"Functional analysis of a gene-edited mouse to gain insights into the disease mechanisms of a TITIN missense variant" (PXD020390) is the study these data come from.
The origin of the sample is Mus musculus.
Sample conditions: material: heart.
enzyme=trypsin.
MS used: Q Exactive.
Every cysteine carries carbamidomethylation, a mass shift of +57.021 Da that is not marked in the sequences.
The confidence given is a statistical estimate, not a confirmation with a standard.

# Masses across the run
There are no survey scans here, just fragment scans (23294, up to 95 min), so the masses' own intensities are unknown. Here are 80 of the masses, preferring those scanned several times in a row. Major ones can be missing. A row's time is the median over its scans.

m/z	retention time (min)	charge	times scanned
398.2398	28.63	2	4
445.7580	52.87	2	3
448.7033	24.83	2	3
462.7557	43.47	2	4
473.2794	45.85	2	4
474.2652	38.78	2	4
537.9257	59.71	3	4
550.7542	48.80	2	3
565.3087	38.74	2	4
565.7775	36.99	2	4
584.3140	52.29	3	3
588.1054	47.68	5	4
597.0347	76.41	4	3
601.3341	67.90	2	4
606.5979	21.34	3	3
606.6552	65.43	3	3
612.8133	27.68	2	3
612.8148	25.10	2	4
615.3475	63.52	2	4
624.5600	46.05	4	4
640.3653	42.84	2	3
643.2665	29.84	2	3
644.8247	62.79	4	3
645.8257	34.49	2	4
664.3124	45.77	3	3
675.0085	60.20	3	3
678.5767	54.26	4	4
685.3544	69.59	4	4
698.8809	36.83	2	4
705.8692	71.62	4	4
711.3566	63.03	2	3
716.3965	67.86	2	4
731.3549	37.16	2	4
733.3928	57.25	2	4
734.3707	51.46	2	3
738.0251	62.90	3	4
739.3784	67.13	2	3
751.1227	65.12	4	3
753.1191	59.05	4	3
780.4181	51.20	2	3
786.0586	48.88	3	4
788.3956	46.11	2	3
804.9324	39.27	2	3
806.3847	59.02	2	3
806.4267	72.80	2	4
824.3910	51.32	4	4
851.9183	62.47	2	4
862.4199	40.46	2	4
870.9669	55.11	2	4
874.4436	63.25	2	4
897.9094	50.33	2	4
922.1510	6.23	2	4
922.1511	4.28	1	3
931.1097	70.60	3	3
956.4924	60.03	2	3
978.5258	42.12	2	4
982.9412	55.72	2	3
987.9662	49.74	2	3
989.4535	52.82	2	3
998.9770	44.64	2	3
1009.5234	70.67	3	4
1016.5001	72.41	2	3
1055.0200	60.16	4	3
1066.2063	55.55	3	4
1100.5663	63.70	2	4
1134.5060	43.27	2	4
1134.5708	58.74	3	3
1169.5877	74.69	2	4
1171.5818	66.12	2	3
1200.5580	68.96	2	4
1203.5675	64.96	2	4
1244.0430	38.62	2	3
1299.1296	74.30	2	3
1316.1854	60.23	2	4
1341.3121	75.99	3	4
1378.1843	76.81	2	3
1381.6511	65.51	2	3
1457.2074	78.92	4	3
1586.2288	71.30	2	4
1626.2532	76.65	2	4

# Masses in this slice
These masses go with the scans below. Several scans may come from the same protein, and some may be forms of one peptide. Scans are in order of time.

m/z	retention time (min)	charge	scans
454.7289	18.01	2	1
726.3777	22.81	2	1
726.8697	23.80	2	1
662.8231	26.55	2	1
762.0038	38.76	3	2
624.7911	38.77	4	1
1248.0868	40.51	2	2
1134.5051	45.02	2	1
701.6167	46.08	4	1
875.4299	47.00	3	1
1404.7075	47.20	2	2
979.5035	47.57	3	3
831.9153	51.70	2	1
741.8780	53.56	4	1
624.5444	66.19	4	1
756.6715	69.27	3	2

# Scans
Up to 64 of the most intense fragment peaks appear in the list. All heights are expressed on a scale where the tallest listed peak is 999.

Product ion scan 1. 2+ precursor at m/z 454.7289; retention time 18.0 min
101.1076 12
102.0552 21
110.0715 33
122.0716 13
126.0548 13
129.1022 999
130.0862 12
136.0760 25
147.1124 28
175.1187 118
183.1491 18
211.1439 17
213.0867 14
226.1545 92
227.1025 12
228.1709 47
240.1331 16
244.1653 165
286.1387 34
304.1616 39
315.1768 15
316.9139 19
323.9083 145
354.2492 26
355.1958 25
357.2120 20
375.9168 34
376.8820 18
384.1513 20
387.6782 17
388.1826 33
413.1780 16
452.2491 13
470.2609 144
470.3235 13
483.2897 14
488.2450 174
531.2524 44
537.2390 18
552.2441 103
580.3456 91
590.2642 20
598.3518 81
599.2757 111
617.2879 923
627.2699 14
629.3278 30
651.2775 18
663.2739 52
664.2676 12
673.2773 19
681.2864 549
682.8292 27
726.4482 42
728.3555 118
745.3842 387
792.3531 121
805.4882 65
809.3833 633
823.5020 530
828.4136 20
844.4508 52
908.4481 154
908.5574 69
Identified fragments:
* 617.29 = y5-CH4SO
* 809.38 = y6
* 681.29 = y5
* 745.38 = y6-CH4SO
* 488.25 = y4-CH4SO
* 908.45 = precursor
* 792.35 = y6-NH3
* 175.12 = y1
* 552.24 = y4
* 663.27 = y5-H2O
* 228.17 = b2
* 304.16 = y2
* 388.18 = y3-NH3
* 102.06 = Imm-E
* 357.21 = b3
* 211.14 = b2-NH3
* 101.11 = Imm-K
Call: VKEM(+15.99)TER
Confidence: 99%
From: Myosin-6 (Myh6, Q02566) (or a close relative)

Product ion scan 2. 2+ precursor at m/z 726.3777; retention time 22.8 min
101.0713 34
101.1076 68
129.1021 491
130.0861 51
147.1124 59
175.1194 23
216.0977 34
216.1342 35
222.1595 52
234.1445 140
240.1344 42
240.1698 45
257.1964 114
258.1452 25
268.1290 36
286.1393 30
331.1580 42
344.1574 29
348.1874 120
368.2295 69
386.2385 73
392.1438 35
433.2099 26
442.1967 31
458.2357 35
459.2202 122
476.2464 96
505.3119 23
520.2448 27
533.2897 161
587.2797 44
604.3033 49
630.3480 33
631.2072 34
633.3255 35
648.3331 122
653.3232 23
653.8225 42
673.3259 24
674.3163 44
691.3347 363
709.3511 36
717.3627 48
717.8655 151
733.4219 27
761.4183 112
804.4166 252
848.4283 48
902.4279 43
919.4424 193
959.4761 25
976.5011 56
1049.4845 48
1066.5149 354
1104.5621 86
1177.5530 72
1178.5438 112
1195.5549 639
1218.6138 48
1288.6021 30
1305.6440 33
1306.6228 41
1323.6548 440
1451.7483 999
Identified fragments:
* 1451.75 = precursor
* 1195.55 = y10
* 129.10 = y1-H2O
* 1323.65 = y11
* 691.33 = y6
* 1066.51 = y9
* 804.42 = y7
* 919.44 = y8
* 717.87 = precursor-NH3++
* 234.14 = y2
* 459.22 = y4-NH3
* 648.33 = b5
* 348.19 = y3
* 257.20 = b2
* 761.42 = b6
* 476.25 = y4
* 1104.56 = b9
* 386.24 = b3
* 1177.55 = y10-H2O
* 368.23 = b3-H2O
* 101.11 = a1
* 147.11 = y1
* 976.50 = b8
* 130.09 = y1-NH3
* 604.30 = y5
* 1049.48 = y9-NH3
* 1218.61 = b10
* 717.36 = precursor-H2O++
* 240.17 = b2-NH3
* 674.32 = y6-NH3
* 587.28 = y5-NH3
* 902.43 = y8-NH3
* 653.82 = y11-NH3++
* 240.13 = KE-H2O internal
* 331.16 = y3-NH3
* 1306.62 = y11-NH3
* 392.14 = EFD internal
* 458.24 = y4-H2O
* 216.13 = y2-H2O
* 216.10 = SQ internal
* 101.07 = Imm-Q
* 1305.64 = b11
* 1288.60 = b11-NH3
* 344.16 = SQQ internal
* 733.42 = a6
* 258.15 = KE internal
* 959.48 = b8-NH3
* 673.33 = y6-H2O
* 653.32 = b11++
Call: KKEFDISQQNSK
Confidence: 99%
From: Myosin-6 (Myh6, Q02566)

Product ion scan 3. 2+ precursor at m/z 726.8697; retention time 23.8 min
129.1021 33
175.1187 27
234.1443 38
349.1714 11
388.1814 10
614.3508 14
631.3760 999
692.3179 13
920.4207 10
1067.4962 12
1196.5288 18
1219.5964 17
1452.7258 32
Against scan 2, the neutral mass is about 0.98 Da heavier. Recurring here: that scan's y2. Moved by the same mass: that scan's b10 to 1219.60, y3 to 349.17, y6 to 692.32, y8 to 920.42, y9 to 1067.50.
Identified fragments:
* 234.14 = y2
* 129.10 = y1-H2O
* 1452.73 = precursor
* 1196.53 = y10
* 1219.60 = b10
* 692.32 = y6
* 1067.50 = y9
* 349.17 = y3
* 920.42 = y8
Call: KKEFDISQQN(+0.98)SK
Confidence: 90%
From: Myosin-6 (Myh6, Q02566)

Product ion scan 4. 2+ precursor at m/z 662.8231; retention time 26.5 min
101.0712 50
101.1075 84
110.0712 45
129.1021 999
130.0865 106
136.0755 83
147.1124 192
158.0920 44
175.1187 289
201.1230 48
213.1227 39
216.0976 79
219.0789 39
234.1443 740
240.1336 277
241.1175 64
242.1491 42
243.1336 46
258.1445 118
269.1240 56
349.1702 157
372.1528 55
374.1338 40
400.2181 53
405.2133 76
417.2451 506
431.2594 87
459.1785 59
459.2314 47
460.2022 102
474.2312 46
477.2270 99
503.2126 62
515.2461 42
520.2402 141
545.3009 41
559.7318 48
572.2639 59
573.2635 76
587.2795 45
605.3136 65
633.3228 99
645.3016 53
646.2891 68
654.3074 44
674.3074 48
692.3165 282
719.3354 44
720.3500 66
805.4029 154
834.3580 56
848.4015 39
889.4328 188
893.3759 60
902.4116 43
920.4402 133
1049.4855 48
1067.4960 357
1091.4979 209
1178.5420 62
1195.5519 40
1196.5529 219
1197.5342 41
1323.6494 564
Relative to scan 3, the neutral mass is about 128.09 Da lighter. Shared peaks include that scan's y2, y3, y6, y8, y9 and y10. Moved by the same mass: scan 3's b10 to 1091.50 (b9 here).
Identified fragments:
* 129.10 = y1-H2O
* 234.14 = y2
* 1067.50 = y9
* 692.32 = y6
* 240.13 = b2-H2O
* 1196.55 = y10
* 1091.50 = b9
* 147.11 = y1
* 349.17 = y3
* 805.40 = y7
* 520.24 = b4
* 920.44 = y8
* 258.14 = b2
* 130.09 = y1-NH3
* 460.20 = y4-NH3
* 477.23 = y4
* 633.32 = b5
* 101.11 = a1
* 216.10 = SQ internal
* 405.21 = b3
* 720.35 = b6
* 241.12 = b2-NH3
* 503.21 = b4-NH3
* 1178.54 = b10
* 372.15 = QQN(+0.98) internal
* 101.07 = Imm-Q
* 1049.49 = y9-H2O
* 201.12 = IS internal
* 674.31 = y6-H2O
* 587.28 = y5-H2O
* 654.31 = precursor-NH3++
* 902.41 = y8-H2O
* 848.40 = b7
Call: KEFDISQQN(+0.98)SK
Confidence: 99%
From: Myosin-6 (Myh6, Q02566)

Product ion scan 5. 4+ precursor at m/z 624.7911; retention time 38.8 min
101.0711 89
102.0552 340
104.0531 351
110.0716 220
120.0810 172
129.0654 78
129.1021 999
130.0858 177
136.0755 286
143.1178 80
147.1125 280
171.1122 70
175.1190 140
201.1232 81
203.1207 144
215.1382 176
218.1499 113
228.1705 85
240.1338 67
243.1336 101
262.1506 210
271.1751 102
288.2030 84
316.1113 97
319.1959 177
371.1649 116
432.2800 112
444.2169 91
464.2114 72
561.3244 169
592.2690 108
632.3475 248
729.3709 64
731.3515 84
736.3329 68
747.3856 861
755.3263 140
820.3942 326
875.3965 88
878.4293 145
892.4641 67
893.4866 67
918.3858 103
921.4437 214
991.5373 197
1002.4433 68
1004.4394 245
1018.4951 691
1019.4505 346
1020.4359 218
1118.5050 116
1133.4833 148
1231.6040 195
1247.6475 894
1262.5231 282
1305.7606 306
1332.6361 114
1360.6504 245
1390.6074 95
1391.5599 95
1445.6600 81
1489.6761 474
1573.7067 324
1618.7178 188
Identified fragments:
* 129.10 = y1-H2O
* 747.39 = y7
* 1489.68 = b12
* 104.05 = Imm-M
* 102.06 = Imm-E
* 147.11 = y1
* 1360.65 = b11
* 1231.60 = b10
* 1618.72 = b13
* 319.20 = y3
* 130.09 = y1-NH3
* 561.32 = y5
* 878.43 = y8
* 755.33 = y13++
* 1118.51 = y10-H2O
* 218.15 = y2
* 432.28 = y4
* 316.11 = N(+0.98)AE internal
* 875.40 = b14++
* 228.17 = b2
* 201.12 = y2-NH3
* 736.33 = b12-H2O++
* 729.37 = y7-H2O
Call: VKEMTERLEDEEEMN(+0.98)AELTAK
Confidence: 95%
From: Myosin-6 (Myh6, Q02566) (or a close relative)

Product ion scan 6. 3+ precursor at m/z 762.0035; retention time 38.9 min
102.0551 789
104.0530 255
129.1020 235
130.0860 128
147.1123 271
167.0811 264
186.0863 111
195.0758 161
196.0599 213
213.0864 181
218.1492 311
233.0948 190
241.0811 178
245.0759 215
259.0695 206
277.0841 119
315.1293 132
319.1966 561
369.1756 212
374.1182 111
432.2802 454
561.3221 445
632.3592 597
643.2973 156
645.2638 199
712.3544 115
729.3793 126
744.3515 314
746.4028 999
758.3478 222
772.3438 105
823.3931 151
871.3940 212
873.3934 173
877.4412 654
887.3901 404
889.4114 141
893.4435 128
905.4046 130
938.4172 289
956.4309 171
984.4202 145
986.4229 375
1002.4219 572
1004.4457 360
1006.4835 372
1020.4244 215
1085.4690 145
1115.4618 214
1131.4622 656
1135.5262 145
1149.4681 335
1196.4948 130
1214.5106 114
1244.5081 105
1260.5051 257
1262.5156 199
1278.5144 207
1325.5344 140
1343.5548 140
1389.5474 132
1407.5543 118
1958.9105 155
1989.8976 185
Compared with scan 5, this peptide measures about 212.15 Da lighter. Recurring here: that scan's y1, y2, y3, y4 and y5.
Identified fragments:
* 746.40 = y7
* 102.06 = a1
* 1131.46 = b9-H2O
* 877.44 = y8
* 632.36 = y6
* 1002.42 = b8-H2O
* 319.20 = y3
* 432.28 = y4
* 561.32 = y5
* 887.39 = b7-H2O
* 1006.48 = y9
* 1149.47 = b9
* 218.15 = y2
* 147.11 = y1
* 1260.51 = b10-H2O
* 104.05 = Imm-M
* 129.10 = y1-H2O
* 758.35 = b6-H2O
* 1020.42 = b8
* 245.08 = ED internal
* 1278.51 = b10
* 645.26 = b5-H2O
* 1989.90 = y17-H2O
* 213.09 = b2-CH4SO
* 956.43 = b8-CH4SO
* 1135.53 = y10
* 1085.47 = b9-CH4SO
* 889.41 = y15++
* 1343.55 = b11-CH4SO
* 315.13 = NAE internal
* 1389.55 = b11-H2O
* 905.40 = b7
* 130.09 = y1-NH3
* 729.38 = y7-NH3
* 277.08 = b2
* 1407.55 = b11
* 1214.51 = b10-CH4SO
* 186.09 = NA internal
* 374.12 = EDE internal
Call: EM(+15.99)TERLEDEEEMNAELTAK
Confidence: 99%
From: Myosin-6 (Myh6, Q02566) (or a close relative)

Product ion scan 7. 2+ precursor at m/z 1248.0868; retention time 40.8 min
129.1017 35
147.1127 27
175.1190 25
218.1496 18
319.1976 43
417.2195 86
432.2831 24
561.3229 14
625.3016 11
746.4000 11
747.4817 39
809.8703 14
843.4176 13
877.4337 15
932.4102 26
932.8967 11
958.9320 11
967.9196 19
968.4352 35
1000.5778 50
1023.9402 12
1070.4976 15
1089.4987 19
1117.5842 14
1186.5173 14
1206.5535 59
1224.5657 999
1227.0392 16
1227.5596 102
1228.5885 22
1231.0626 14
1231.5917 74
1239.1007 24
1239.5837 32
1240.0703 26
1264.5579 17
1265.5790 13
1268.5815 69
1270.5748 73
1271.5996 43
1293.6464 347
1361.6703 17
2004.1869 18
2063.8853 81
Against scan 5, this peptide measures about 0.98 Da lighter. The peaks in common include that scan's b10, y1, y2, y3, y4 and y5. Moved by the same mass: scan 5's y7 to 746.40, y8 to 877.43.
Identified fragments:
* 2063.89 = b17
* 1231.59 = b10
* 319.20 = y3
* 129.10 = y1-H2O
* 1239.58 = precursor-NH3++
* 147.11 = y1
* 932.41 = b15++
* 1239.10 = precursor-H2O++
* 432.28 = y4
* 967.92 = b16++
* 218.15 = y2
* 1264.56 = y11
* 877.43 = y8
* 561.32 = y5
* 809.87 = b13++
* 1023.94 = b17-NH3++
* 958.93 = b16-H2O++
* 746.40 = y7
Call: VKEMTERLEDEEEMNAELTAK
Confidence: 90%
From: Myosin-6 (Myh6, Q02566) (or a close relative)

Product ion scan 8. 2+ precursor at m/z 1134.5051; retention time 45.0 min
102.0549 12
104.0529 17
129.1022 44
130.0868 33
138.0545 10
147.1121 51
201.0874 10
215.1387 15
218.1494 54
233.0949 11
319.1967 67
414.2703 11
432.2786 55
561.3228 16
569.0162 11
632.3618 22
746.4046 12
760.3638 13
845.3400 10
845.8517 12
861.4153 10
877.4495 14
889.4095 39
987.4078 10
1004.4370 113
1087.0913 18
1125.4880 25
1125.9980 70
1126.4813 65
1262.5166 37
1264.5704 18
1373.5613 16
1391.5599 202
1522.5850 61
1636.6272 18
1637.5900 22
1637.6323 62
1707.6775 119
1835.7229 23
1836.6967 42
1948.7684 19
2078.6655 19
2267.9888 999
Relative to scan 6, the neutral mass is about 15.99 Da lighter. The peaks in common include that scan's y1, y2, y3, y4, y5, y6, y7 and y8. Shifted by that mass: scan 6's b7 to 889.41, b8 to 1004.44, b10 to 1262.52, b11 to 1391.56.
Identified fragments:
* 2267.99 = precursor
* 1391.56 = b11
* 1707.68 = b14
* 1004.44 = b8
* 1126.00 = precursor-NH3++
* 319.20 = y3
* 1522.59 = b12
* 432.28 = y4
* 218.15 = y2
* 147.11 = y1
* 129.10 = y1-H2O
* 1836.70 = b15
* 889.41 = b7
* 1262.52 = b10
* 130.09 = y1-NH3
* 1125.49 = precursor-H2O++
* 632.36 = y6
* 1636.63 = b13
* 1264.57 = y11
* 104.05 = Imm-M
* 1373.56 = b11-H2O
* 561.32 = y5
* 215.14 = LT internal
* 877.45 = y8
* 760.36 = b6
* 746.40 = y7
* 102.05 = a1
* 414.27 = y4-H2O
* 233.09 = a2
* 987.41 = b8-NH3
* 861.42 = a7
* 201.09 = AE internal
* 845.34 = b14-H2O++
Call: EMTERLEDEEEMNAELTAK
Confidence: 99%
From: Myosin-6 (Myh6, Q02566) (or a close relative)

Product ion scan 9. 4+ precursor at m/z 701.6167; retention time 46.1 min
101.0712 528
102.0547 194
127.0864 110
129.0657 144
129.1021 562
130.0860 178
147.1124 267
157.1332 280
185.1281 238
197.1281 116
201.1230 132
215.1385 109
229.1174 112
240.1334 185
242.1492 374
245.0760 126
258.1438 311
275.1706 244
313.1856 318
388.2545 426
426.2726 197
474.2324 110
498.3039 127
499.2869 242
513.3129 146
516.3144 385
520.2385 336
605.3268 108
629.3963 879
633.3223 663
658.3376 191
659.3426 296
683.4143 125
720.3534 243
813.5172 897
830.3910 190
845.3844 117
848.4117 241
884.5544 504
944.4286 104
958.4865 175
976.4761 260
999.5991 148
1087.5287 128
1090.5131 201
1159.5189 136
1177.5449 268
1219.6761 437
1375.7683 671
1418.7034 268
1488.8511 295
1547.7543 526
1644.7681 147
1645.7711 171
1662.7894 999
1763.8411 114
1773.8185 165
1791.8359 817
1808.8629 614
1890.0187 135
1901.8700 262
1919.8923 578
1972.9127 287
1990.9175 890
Relative to scan 4, this peptide measures about 1478.81 Da heavier. Recurring here: that scan's b2, b4, b5, b6, b7 and y1.
Identified fragments:
* 1662.79 = b14
* 813.52 = y7
* 1990.92 = b17
* 629.40 = y5
* 1791.84 = b15
* 633.32 = b5
* 1919.89 = b16
* 129.10 = y1-H2O
* 101.07 = Imm-Q
* 1547.75 = b13
* 884.55 = y8
* 388.25 = y3
* 516.31 = y4
* 242.15 = LQ internal
* 520.24 = b4
* 313.19 = QAL internal
* 258.14 = b2
* 1972.91 = b17-H2O
* 157.13 = AL-CO internal
* 1177.54 = b10
* 147.11 = y1
* 1901.87 = b16-H2O
* 976.48 = b8
* 275.17 = y2
* 720.35 = b6
* 499.29 = y4-NH3
* 848.41 = b7
* 185.13 = AL internal
* 1090.51 = b9
* 426.27 = LALQ internal
* 102.05 = Imm-E
* 240.13 = b2-H2O
* 130.09 = y1-NH3
* 1645.77 = b14-NH3
* 1773.82 = b15-H2O
* 1644.77 = b14-H2O
* 201.12 = IS internal
* 498.30 = y4-H2O
* 245.08 = ED internal
* 1763.84 = a15
* 229.12 = DI internal
* 605.33 = a5
Call: KEFDISQQNSKIEDEQALALQLQK
Confidence: 99%
From: Myosin-6 (Myh6, Q02566)

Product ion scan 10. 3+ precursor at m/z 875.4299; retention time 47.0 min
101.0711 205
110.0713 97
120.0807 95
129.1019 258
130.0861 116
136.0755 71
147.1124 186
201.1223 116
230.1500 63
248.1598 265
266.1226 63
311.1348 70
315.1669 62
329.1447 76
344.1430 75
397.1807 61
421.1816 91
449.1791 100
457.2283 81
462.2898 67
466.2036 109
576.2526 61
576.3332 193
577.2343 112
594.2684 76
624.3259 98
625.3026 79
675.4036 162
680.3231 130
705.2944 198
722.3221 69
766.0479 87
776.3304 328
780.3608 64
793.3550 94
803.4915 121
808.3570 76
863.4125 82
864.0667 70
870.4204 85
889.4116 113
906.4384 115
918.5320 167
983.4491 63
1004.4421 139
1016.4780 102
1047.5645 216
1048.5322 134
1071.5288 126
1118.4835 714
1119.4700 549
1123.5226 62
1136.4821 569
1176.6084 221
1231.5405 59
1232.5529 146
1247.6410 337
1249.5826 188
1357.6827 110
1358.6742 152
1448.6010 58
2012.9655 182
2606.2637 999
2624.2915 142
Identified fragments:
* 1118.48 = b10-H2O
* 1136.48 = b10
* 1119.47 = b10-NH3
* 1247.64 = y11
* 776.33 = b7-NH3
* 248.16 = y2
* 129.10 = y1-H2O
* 1176.61 = y10
* 1047.56 = y9
* 101.07 = a1
* 705.29 = b6-NH3
* 576.33 = y5
* 1249.58 = b11
* 147.11 = y1
* 918.53 = y8
* 675.40 = y6
* 1358.67 = y12-NH3
* 1232.55 = b11-NH3
* 1004.44 = b9-NH3
* 680.32 = b12-H2O++
* 1071.53 = y19-NH3++
* 803.49 = y7
* 130.09 = y1-NH3
* 906.44 = b8
* 889.41 = b8-NH3
* 577.23 = b5-NH3
* 1357.68 = y12-H2O
* 466.20 = b4
* 1016.48 = b18-NH3++
* 449.18 = b4-NH3
* 624.33 = y11++
* 110.07 = Imm-H
* 793.36 = b7
* 766.05 = y20+++
* 457.23 = LDDL internal
* 625.30 = b11++
* 329.14 = b3
* 594.27 = b5
* 344.14 = LDD internal
* 311.13 = b3-H2O
* 722.32 = b6
* 462.29 = y4
* 780.36 = b14-H2O++
* 266.12 = HQ internal
* 230.15 = y2-H2O
* 315.17 = VNT internal
* 1123.52 = b20-H2O++
* 576.25 = b5-H2O
* 397.18 = b7++
Call: QEAHQQALDDLQAEEDKVNTLTK
Confidence: 99%
From: Myosin-6 (Myh6, Q02566) (or a close relative)

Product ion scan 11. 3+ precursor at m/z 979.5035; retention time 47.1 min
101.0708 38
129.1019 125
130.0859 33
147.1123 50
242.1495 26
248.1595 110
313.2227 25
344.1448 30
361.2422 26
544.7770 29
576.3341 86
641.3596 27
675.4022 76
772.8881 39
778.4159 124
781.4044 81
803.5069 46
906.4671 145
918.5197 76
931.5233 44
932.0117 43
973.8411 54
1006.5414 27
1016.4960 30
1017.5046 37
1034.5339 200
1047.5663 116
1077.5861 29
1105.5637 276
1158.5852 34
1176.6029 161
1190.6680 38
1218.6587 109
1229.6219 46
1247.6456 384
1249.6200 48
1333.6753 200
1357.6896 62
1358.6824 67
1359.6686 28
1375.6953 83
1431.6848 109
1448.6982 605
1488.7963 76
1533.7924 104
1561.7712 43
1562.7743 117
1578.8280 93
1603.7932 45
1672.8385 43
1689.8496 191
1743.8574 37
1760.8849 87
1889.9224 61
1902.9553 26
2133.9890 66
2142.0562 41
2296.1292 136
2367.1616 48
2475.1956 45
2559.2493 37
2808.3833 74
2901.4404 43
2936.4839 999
Relative to scan 10, this peptide measures about 312.22 Da heavier. Shared peaks include scan 10's y1, y2, y5, y6, y8, y9, y10 and y11. Moved by the same mass: scan 10's b3 to 641.36 (b6 here), b4 to 778.42 (b7 here), b6 to 1034.53 (b9 here), b7 to 1105.56 (b10 here), b8 to 1218.66 (b11 here).
Identified fragments:
* 2936.48 = precursor
* 1448.70 = b13
* 1247.65 = y11
* 1105.56 = b10
* 1333.68 = b12
* 1034.53 = b9
* 1689.85 = b15
* 1176.60 = y10
* 906.47 = b8
* 2296.13 = y20
* 129.10 = y1-H2O
* 778.42 = b7
* 1047.57 = y9
* 248.16 = y2
* 1431.68 = b13-NH3
* 1218.66 = b11
* 1533.79 = a14
* 1760.88 = b16
* 576.33 = y5
* 1375.70 = y12
* 781.40 = b14++
* 1488.80 = y13
* 918.52 = y8
* 675.40 = y6
* 2808.38 = y25
* 1358.68 = y12-NH3
* 2133.99 = b19
* 1357.69 = y12-H2O
* 1889.92 = b17
* 147.11 = y1
* 2367.16 = y21
* 1229.62 = y11-H2O
* 1603.79 = y14
* 2475.20 = b22
* 1672.84 = b15-NH3
* 1561.77 = b14
* 2142.06 = y19-NH3
* 772.89 = b14-NH3++
* 101.07 = Imm-Q
* 1743.86 = b16-NH3
* 2559.25 = b23-NH3
* 1017.50 = b9-NH3
* 1158.59 = y10-H2O
* 130.09 = y1-NH3
* 344.14 = LDD internal
* 544.78 = b10-NH3++
* 1006.54 = a9
* 641.36 = b6
* 1902.96 = y17
* 361.24 = y3
* 242.15 = LQ internal
* 313.22 = b3
Call: KALQEAHQQALDDLQAEEDKVNTLTK
Confidence: 99%
From: Myosin-6 (Myh6, Q02566) (or a close relative)

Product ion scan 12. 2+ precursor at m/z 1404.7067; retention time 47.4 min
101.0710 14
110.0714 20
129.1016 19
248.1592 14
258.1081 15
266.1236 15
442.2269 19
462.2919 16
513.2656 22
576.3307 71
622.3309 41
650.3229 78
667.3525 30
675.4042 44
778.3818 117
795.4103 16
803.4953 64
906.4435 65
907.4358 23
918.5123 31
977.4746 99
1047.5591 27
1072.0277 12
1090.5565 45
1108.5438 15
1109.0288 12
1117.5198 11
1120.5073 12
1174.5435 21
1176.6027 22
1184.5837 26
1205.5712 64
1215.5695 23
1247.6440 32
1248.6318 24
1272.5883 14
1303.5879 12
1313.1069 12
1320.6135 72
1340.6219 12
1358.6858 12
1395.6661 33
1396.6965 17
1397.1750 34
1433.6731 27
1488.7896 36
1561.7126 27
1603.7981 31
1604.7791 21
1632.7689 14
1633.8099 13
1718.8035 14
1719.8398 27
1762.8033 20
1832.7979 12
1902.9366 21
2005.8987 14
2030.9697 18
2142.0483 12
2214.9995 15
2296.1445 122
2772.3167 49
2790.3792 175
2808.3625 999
Compared with scan 11, the neutral mass is about 128.09 Da lighter. Shared peaks include that scan's y8, y9, y10, y11, y13, y14, y17 and y20. Shifted by that mass: scan 11's b6 to 513.27 (b5 here), b7 to 650.32 (b6 here), b8 to 778.38 (b7 here), b9 to 906.44 (b8 here), b10 to 977.47 (b9 here).
Identified fragments:
* 2296.14 = y20
* 778.38 = b7
* 977.47 = b9
* 650.32 = b6
* 1320.61 = b12
* 576.33 = y5
* 906.44 = b8
* 803.50 = y7
* 1205.57 = b11
* 1090.56 = b10
* 675.40 = y6
* 622.33 = a6
* 1488.79 = y13
* 1395.67 = precursor-H2O++
* 1247.64 = y11
* 918.51 = y8
* 1603.80 = y14
* 1047.56 = y9
* 1433.67 = b13
* 1215.57 = b22-H2O++
* 513.27 = b5
* 1176.60 = y10
* 1902.94 = y17
* 110.07 = Imm-H
* 442.23 = b4
* 129.10 = y1-H2O
* 462.29 = y4
* 266.12 = HQ internal
* 258.11 = QE internal
* 2005.90 = b18
* 1632.77 = b15
* 248.16 = y2
* 101.07 = Imm-Q
* 1272.59 = b23-NH3++
* 1303.59 = b12-NH3
* 2142.05 = y19-NH3
* 1358.69 = y12-NH3
Call: ALQEAHQQALDDLQAEEDKVNTLTK
Confidence: 99%
From: Myosin-6 (Myh6, Q02566) (or a close relative)

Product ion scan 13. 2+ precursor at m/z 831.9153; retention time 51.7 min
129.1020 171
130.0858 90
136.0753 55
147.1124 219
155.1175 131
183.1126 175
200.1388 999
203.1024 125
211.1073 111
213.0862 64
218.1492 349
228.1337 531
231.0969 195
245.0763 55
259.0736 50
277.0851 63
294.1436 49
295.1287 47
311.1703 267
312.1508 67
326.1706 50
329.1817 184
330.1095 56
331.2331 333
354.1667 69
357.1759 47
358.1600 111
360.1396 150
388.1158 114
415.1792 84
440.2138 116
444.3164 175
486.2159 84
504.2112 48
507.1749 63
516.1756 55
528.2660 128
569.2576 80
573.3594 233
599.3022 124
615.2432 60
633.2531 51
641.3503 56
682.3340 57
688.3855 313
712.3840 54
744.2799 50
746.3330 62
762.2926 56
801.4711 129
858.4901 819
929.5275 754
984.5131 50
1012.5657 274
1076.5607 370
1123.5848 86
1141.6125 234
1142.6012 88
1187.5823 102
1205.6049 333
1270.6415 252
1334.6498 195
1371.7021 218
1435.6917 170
Identified fragments:
* 200.14 = a2
* 858.49 = y8
* 929.53 = y9
* 228.13 = b2
* 1076.56 = y10
* 218.15 = y2
* 1205.60 = y11
* 331.23 = y3
* 688.39 = y6
* 1012.57 = y10-CH4SO
* 311.17 = b3-H2O
* 1270.64 = y12-CH4SO
* 1141.61 = y11-CH4SO
* 573.36 = y5
* 147.11 = y1
* 1371.70 = y13-CH4SO
* 1334.65 = y12
* 231.10 = TE internal
* 329.18 = b3
* 444.32 = y4
* 129.10 = y1-H2O
* 1435.69 = y13
* 360.14 = TEE internal
* 801.47 = y7
* 203.10 = TE-CO internal
* 440.21 = b4-H2O
* 211.11 = b2-NH3
* 358.16 = LDE internal
* 130.09 = y1-NH3
* 415.18 = GLDE internal
* 569.26 = b5-H2O
* 312.15 = b3-NH3
* 213.09 = TE-H2O internal
* 277.09 = EM(+15.99) internal
* 507.17 = TEEM(+15.99) internal
* 245.08 = DE internal
* 259.07 = EM(+15.99)-H2O internal
* 357.18 = AGLD internal
Call: NLTEEM(+15.99)AGLDEIIAK
Confidence: 99%
From: Myosin-6 (Myh6, Q02566)

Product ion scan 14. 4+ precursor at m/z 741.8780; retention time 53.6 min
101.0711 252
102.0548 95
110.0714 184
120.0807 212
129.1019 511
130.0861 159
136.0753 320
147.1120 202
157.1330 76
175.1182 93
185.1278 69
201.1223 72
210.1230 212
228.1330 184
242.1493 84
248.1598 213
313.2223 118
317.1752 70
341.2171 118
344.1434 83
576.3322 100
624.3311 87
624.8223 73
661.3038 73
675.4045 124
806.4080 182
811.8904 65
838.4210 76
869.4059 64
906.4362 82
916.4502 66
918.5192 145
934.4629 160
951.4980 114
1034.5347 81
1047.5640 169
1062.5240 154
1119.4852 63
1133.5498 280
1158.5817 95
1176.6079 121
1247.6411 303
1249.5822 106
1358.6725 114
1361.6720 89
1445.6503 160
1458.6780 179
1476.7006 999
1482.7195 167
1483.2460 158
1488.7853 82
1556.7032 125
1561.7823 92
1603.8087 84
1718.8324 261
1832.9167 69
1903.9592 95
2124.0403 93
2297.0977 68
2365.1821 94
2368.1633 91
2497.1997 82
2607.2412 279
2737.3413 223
Against scan 11, the neutral mass is about 27.99 Da heavier. The peaks in common include scan 11's y5, y6, y8, y9, y10, y11, y13 and y14. Moved by the same mass: that scan's b3 to 341.22, b7 to 806.41, b8 to 934.46, b9 to 1062.52, b10 to 1133.55.
Identified fragments:
* 1476.70 = b13
* 129.10 = a1
* 1247.64 = y11
* 1133.55 = b10
* 2607.24 = y23-NH3
* 1718.83 = y15
* 101.07 = Imm-Q
* 2737.34 = y24
* 248.16 = y2
* 210.12 = b2-H2O
* 147.11 = y1
* 228.13 = b2
* 110.07 = Imm-H
* 806.41 = b7
* 1458.68 = b13-H2O
* 1047.56 = y9
* 934.46 = b8
* 130.09 = y1-NH3
* 1062.52 = b9
* 918.52 = y8
* 675.40 = y6
* 1176.61 = y10
* 313.22 = a3
* 341.22 = b3
* 1358.67 = y12-NH3
* 576.33 = y5
* 1158.58 = y10-H2O
* 102.05 = Imm-E
* 1361.67 = b12
* 624.33 = y11++
* 1603.81 = y14
* 242.15 = LQ internal
* 344.14 = LDD internal
* 906.44 = b24+++
* 1488.79 = y13
* 1034.53 = a9
* 157.13 = AL-CO internal
* 185.13 = AL internal
Call: (+27.99)-KALQEAHQQALDDLQAEEDKVNTLTK
Confidence: 90%
From: Myosin-6 (Myh6, Q02566) (or a close relative)

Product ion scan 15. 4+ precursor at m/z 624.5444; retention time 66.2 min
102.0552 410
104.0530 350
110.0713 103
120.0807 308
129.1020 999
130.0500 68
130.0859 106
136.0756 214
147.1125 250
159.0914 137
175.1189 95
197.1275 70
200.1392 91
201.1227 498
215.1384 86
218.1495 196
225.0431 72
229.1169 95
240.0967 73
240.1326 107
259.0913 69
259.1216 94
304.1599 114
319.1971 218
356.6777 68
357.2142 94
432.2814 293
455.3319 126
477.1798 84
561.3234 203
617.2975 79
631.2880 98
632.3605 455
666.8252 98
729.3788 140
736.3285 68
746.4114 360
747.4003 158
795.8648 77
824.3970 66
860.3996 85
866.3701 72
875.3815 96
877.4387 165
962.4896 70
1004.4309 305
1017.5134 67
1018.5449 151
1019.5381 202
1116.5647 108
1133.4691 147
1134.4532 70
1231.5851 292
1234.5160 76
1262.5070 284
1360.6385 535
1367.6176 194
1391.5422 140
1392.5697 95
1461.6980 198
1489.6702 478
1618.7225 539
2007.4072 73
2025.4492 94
Same neutral mass as scan 7, in a different charge state, but 25 min later. The peaks in common include that scan's b10, y1, y2, y3, y4, y5 and y8.
Identified fragments:
* 129.10 = y1-H2O
* 1618.72 = b13
* 1360.64 = b11
* 201.12 = y2-NH3
* 1489.67 = b12
* 632.36 = y6
* 102.06 = Imm-E
* 104.05 = Imm-M
* 432.28 = y4
* 1231.59 = b10
* 147.11 = y1
* 319.20 = y3
* 561.32 = y5
* 218.15 = y2
* 877.44 = y8
* 729.38 = y7-NH3
* 1116.56 = b9
* 130.09 = y1-NH3
* 875.38 = b14++
* 357.21 = b3
* 200.14 = y2-H2O
* 215.14 = LT internal
* 197.13 = LT-H2O internal
* 259.09 = EE internal
Call: VKEMTERLEDEEEMNAELTAK
Confidence: 98%
From: Myosin-6 (Myh6, Q02566) (or a close relative)

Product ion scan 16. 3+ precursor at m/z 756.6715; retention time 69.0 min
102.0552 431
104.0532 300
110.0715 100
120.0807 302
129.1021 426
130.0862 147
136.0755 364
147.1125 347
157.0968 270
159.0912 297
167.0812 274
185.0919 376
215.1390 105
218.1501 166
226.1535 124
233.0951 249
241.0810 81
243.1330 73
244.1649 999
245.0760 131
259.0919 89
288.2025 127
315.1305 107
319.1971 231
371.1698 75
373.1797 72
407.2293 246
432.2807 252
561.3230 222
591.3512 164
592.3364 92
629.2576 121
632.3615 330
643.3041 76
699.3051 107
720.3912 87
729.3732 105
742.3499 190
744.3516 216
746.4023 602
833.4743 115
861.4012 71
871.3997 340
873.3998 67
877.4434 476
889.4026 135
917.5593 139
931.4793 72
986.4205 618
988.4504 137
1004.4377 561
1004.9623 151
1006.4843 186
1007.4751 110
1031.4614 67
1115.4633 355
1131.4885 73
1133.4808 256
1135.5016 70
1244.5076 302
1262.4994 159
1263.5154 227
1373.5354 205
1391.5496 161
The same neutral mass as scan 8, in a different charge state, but 24 min later. Recurring here: scan 8's y1, y2, y3, y4, y5, y6, y7 and y8.
Identified fragments:
* 986.42 = b8-H2O
* 746.40 = y7
* 1004.44 = b8
* 877.44 = y8
* 102.06 = a1
* 129.10 = y1-H2O
* 1115.46 = b9-H2O
* 147.11 = y1
* 871.40 = b7-H2O
* 632.36 = y6
* 1244.51 = b10-H2O
* 104.05 = Imm-M
* 1133.48 = b9
* 432.28 = y4
* 233.10 = a2
* 319.20 = y3
* 561.32 = y5
* 1373.54 = b11-H2O
* 742.35 = b6-H2O
* 1006.48 = y9
* 218.15 = y2
* 1391.55 = b11
* 130.09 = y1-NH3
* 889.40 = b7
* 245.08 = ED internal
* 315.13 = NAE internal
* 729.37 = y7-NH3
* 215.14 = LT internal
* 259.09 = EE internal
* 241.08 = EE-H2O internal
* 243.13 = LE internal
Call: EMTERLEDEEEMNAELTAK
Confidence: 99%
From: Myosin-6 (Myh6, Q02566) (or a close relative)

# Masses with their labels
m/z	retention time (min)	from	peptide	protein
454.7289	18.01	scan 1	VKEM(+15.99)TER	Myh6 (or a close relative)
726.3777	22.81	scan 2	KKEFDISQQNSK	Myh6
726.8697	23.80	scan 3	KKEFDISQQN(+0.98)SK	Myh6
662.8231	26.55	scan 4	KEFDISQQN(+0.98)SK	Myh6
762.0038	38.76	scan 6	EM(+15.99)TERLEDEEEMNAELTAK	Myh6 (or a close relative)
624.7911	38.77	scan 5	VKEMTERLEDEEEMN(+0.98)AELTAK	Myh6 (or a close relative)
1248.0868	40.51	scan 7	VKEMTERLEDEEEMNAELTAK	Myh6 (or a close relative)
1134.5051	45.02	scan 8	EMTERLEDEEEMNAELTAK	Myh6 (or a close relative)
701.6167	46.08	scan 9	KEFDISQQNSKIEDEQALALQLQK	Myh6
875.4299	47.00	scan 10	QEAHQQALDDLQAEEDKVNTLTK	Myh6 (or a close relative)
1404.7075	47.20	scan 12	ALQEAHQQALDDLQAEEDKVNTLTK	Myh6 (or a close relative)
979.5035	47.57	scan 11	KALQEAHQQALDDLQAEEDKVNTLTK	Myh6 (or a close relative)
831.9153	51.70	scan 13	NLTEEM(+15.99)AGLDEIIAK	Myh6
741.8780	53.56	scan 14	(+27.99)-KALQEAHQQALDDLQAEEDKVNTLTK	Myh6 (or a close relative)
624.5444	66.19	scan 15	VKEMTERLEDEEEMNAELTAK	Myh6 (or a close relative)
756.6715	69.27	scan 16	EMTERLEDEEEMNAELTAK	Myh6 (or a close relative)

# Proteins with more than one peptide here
- Scans 1, 2, 3, 4, 5, 6, 7, 8, 9, 10, 11, 12, 13, 14, 15 and 16: 10 peptides of Myosin-6 (Myh6, Q02566). These scans cover residues 921-941, 979-993, 999-1024 and 1084-1108 of its 1938 residues. 6 of the peptides could also come from a close relative.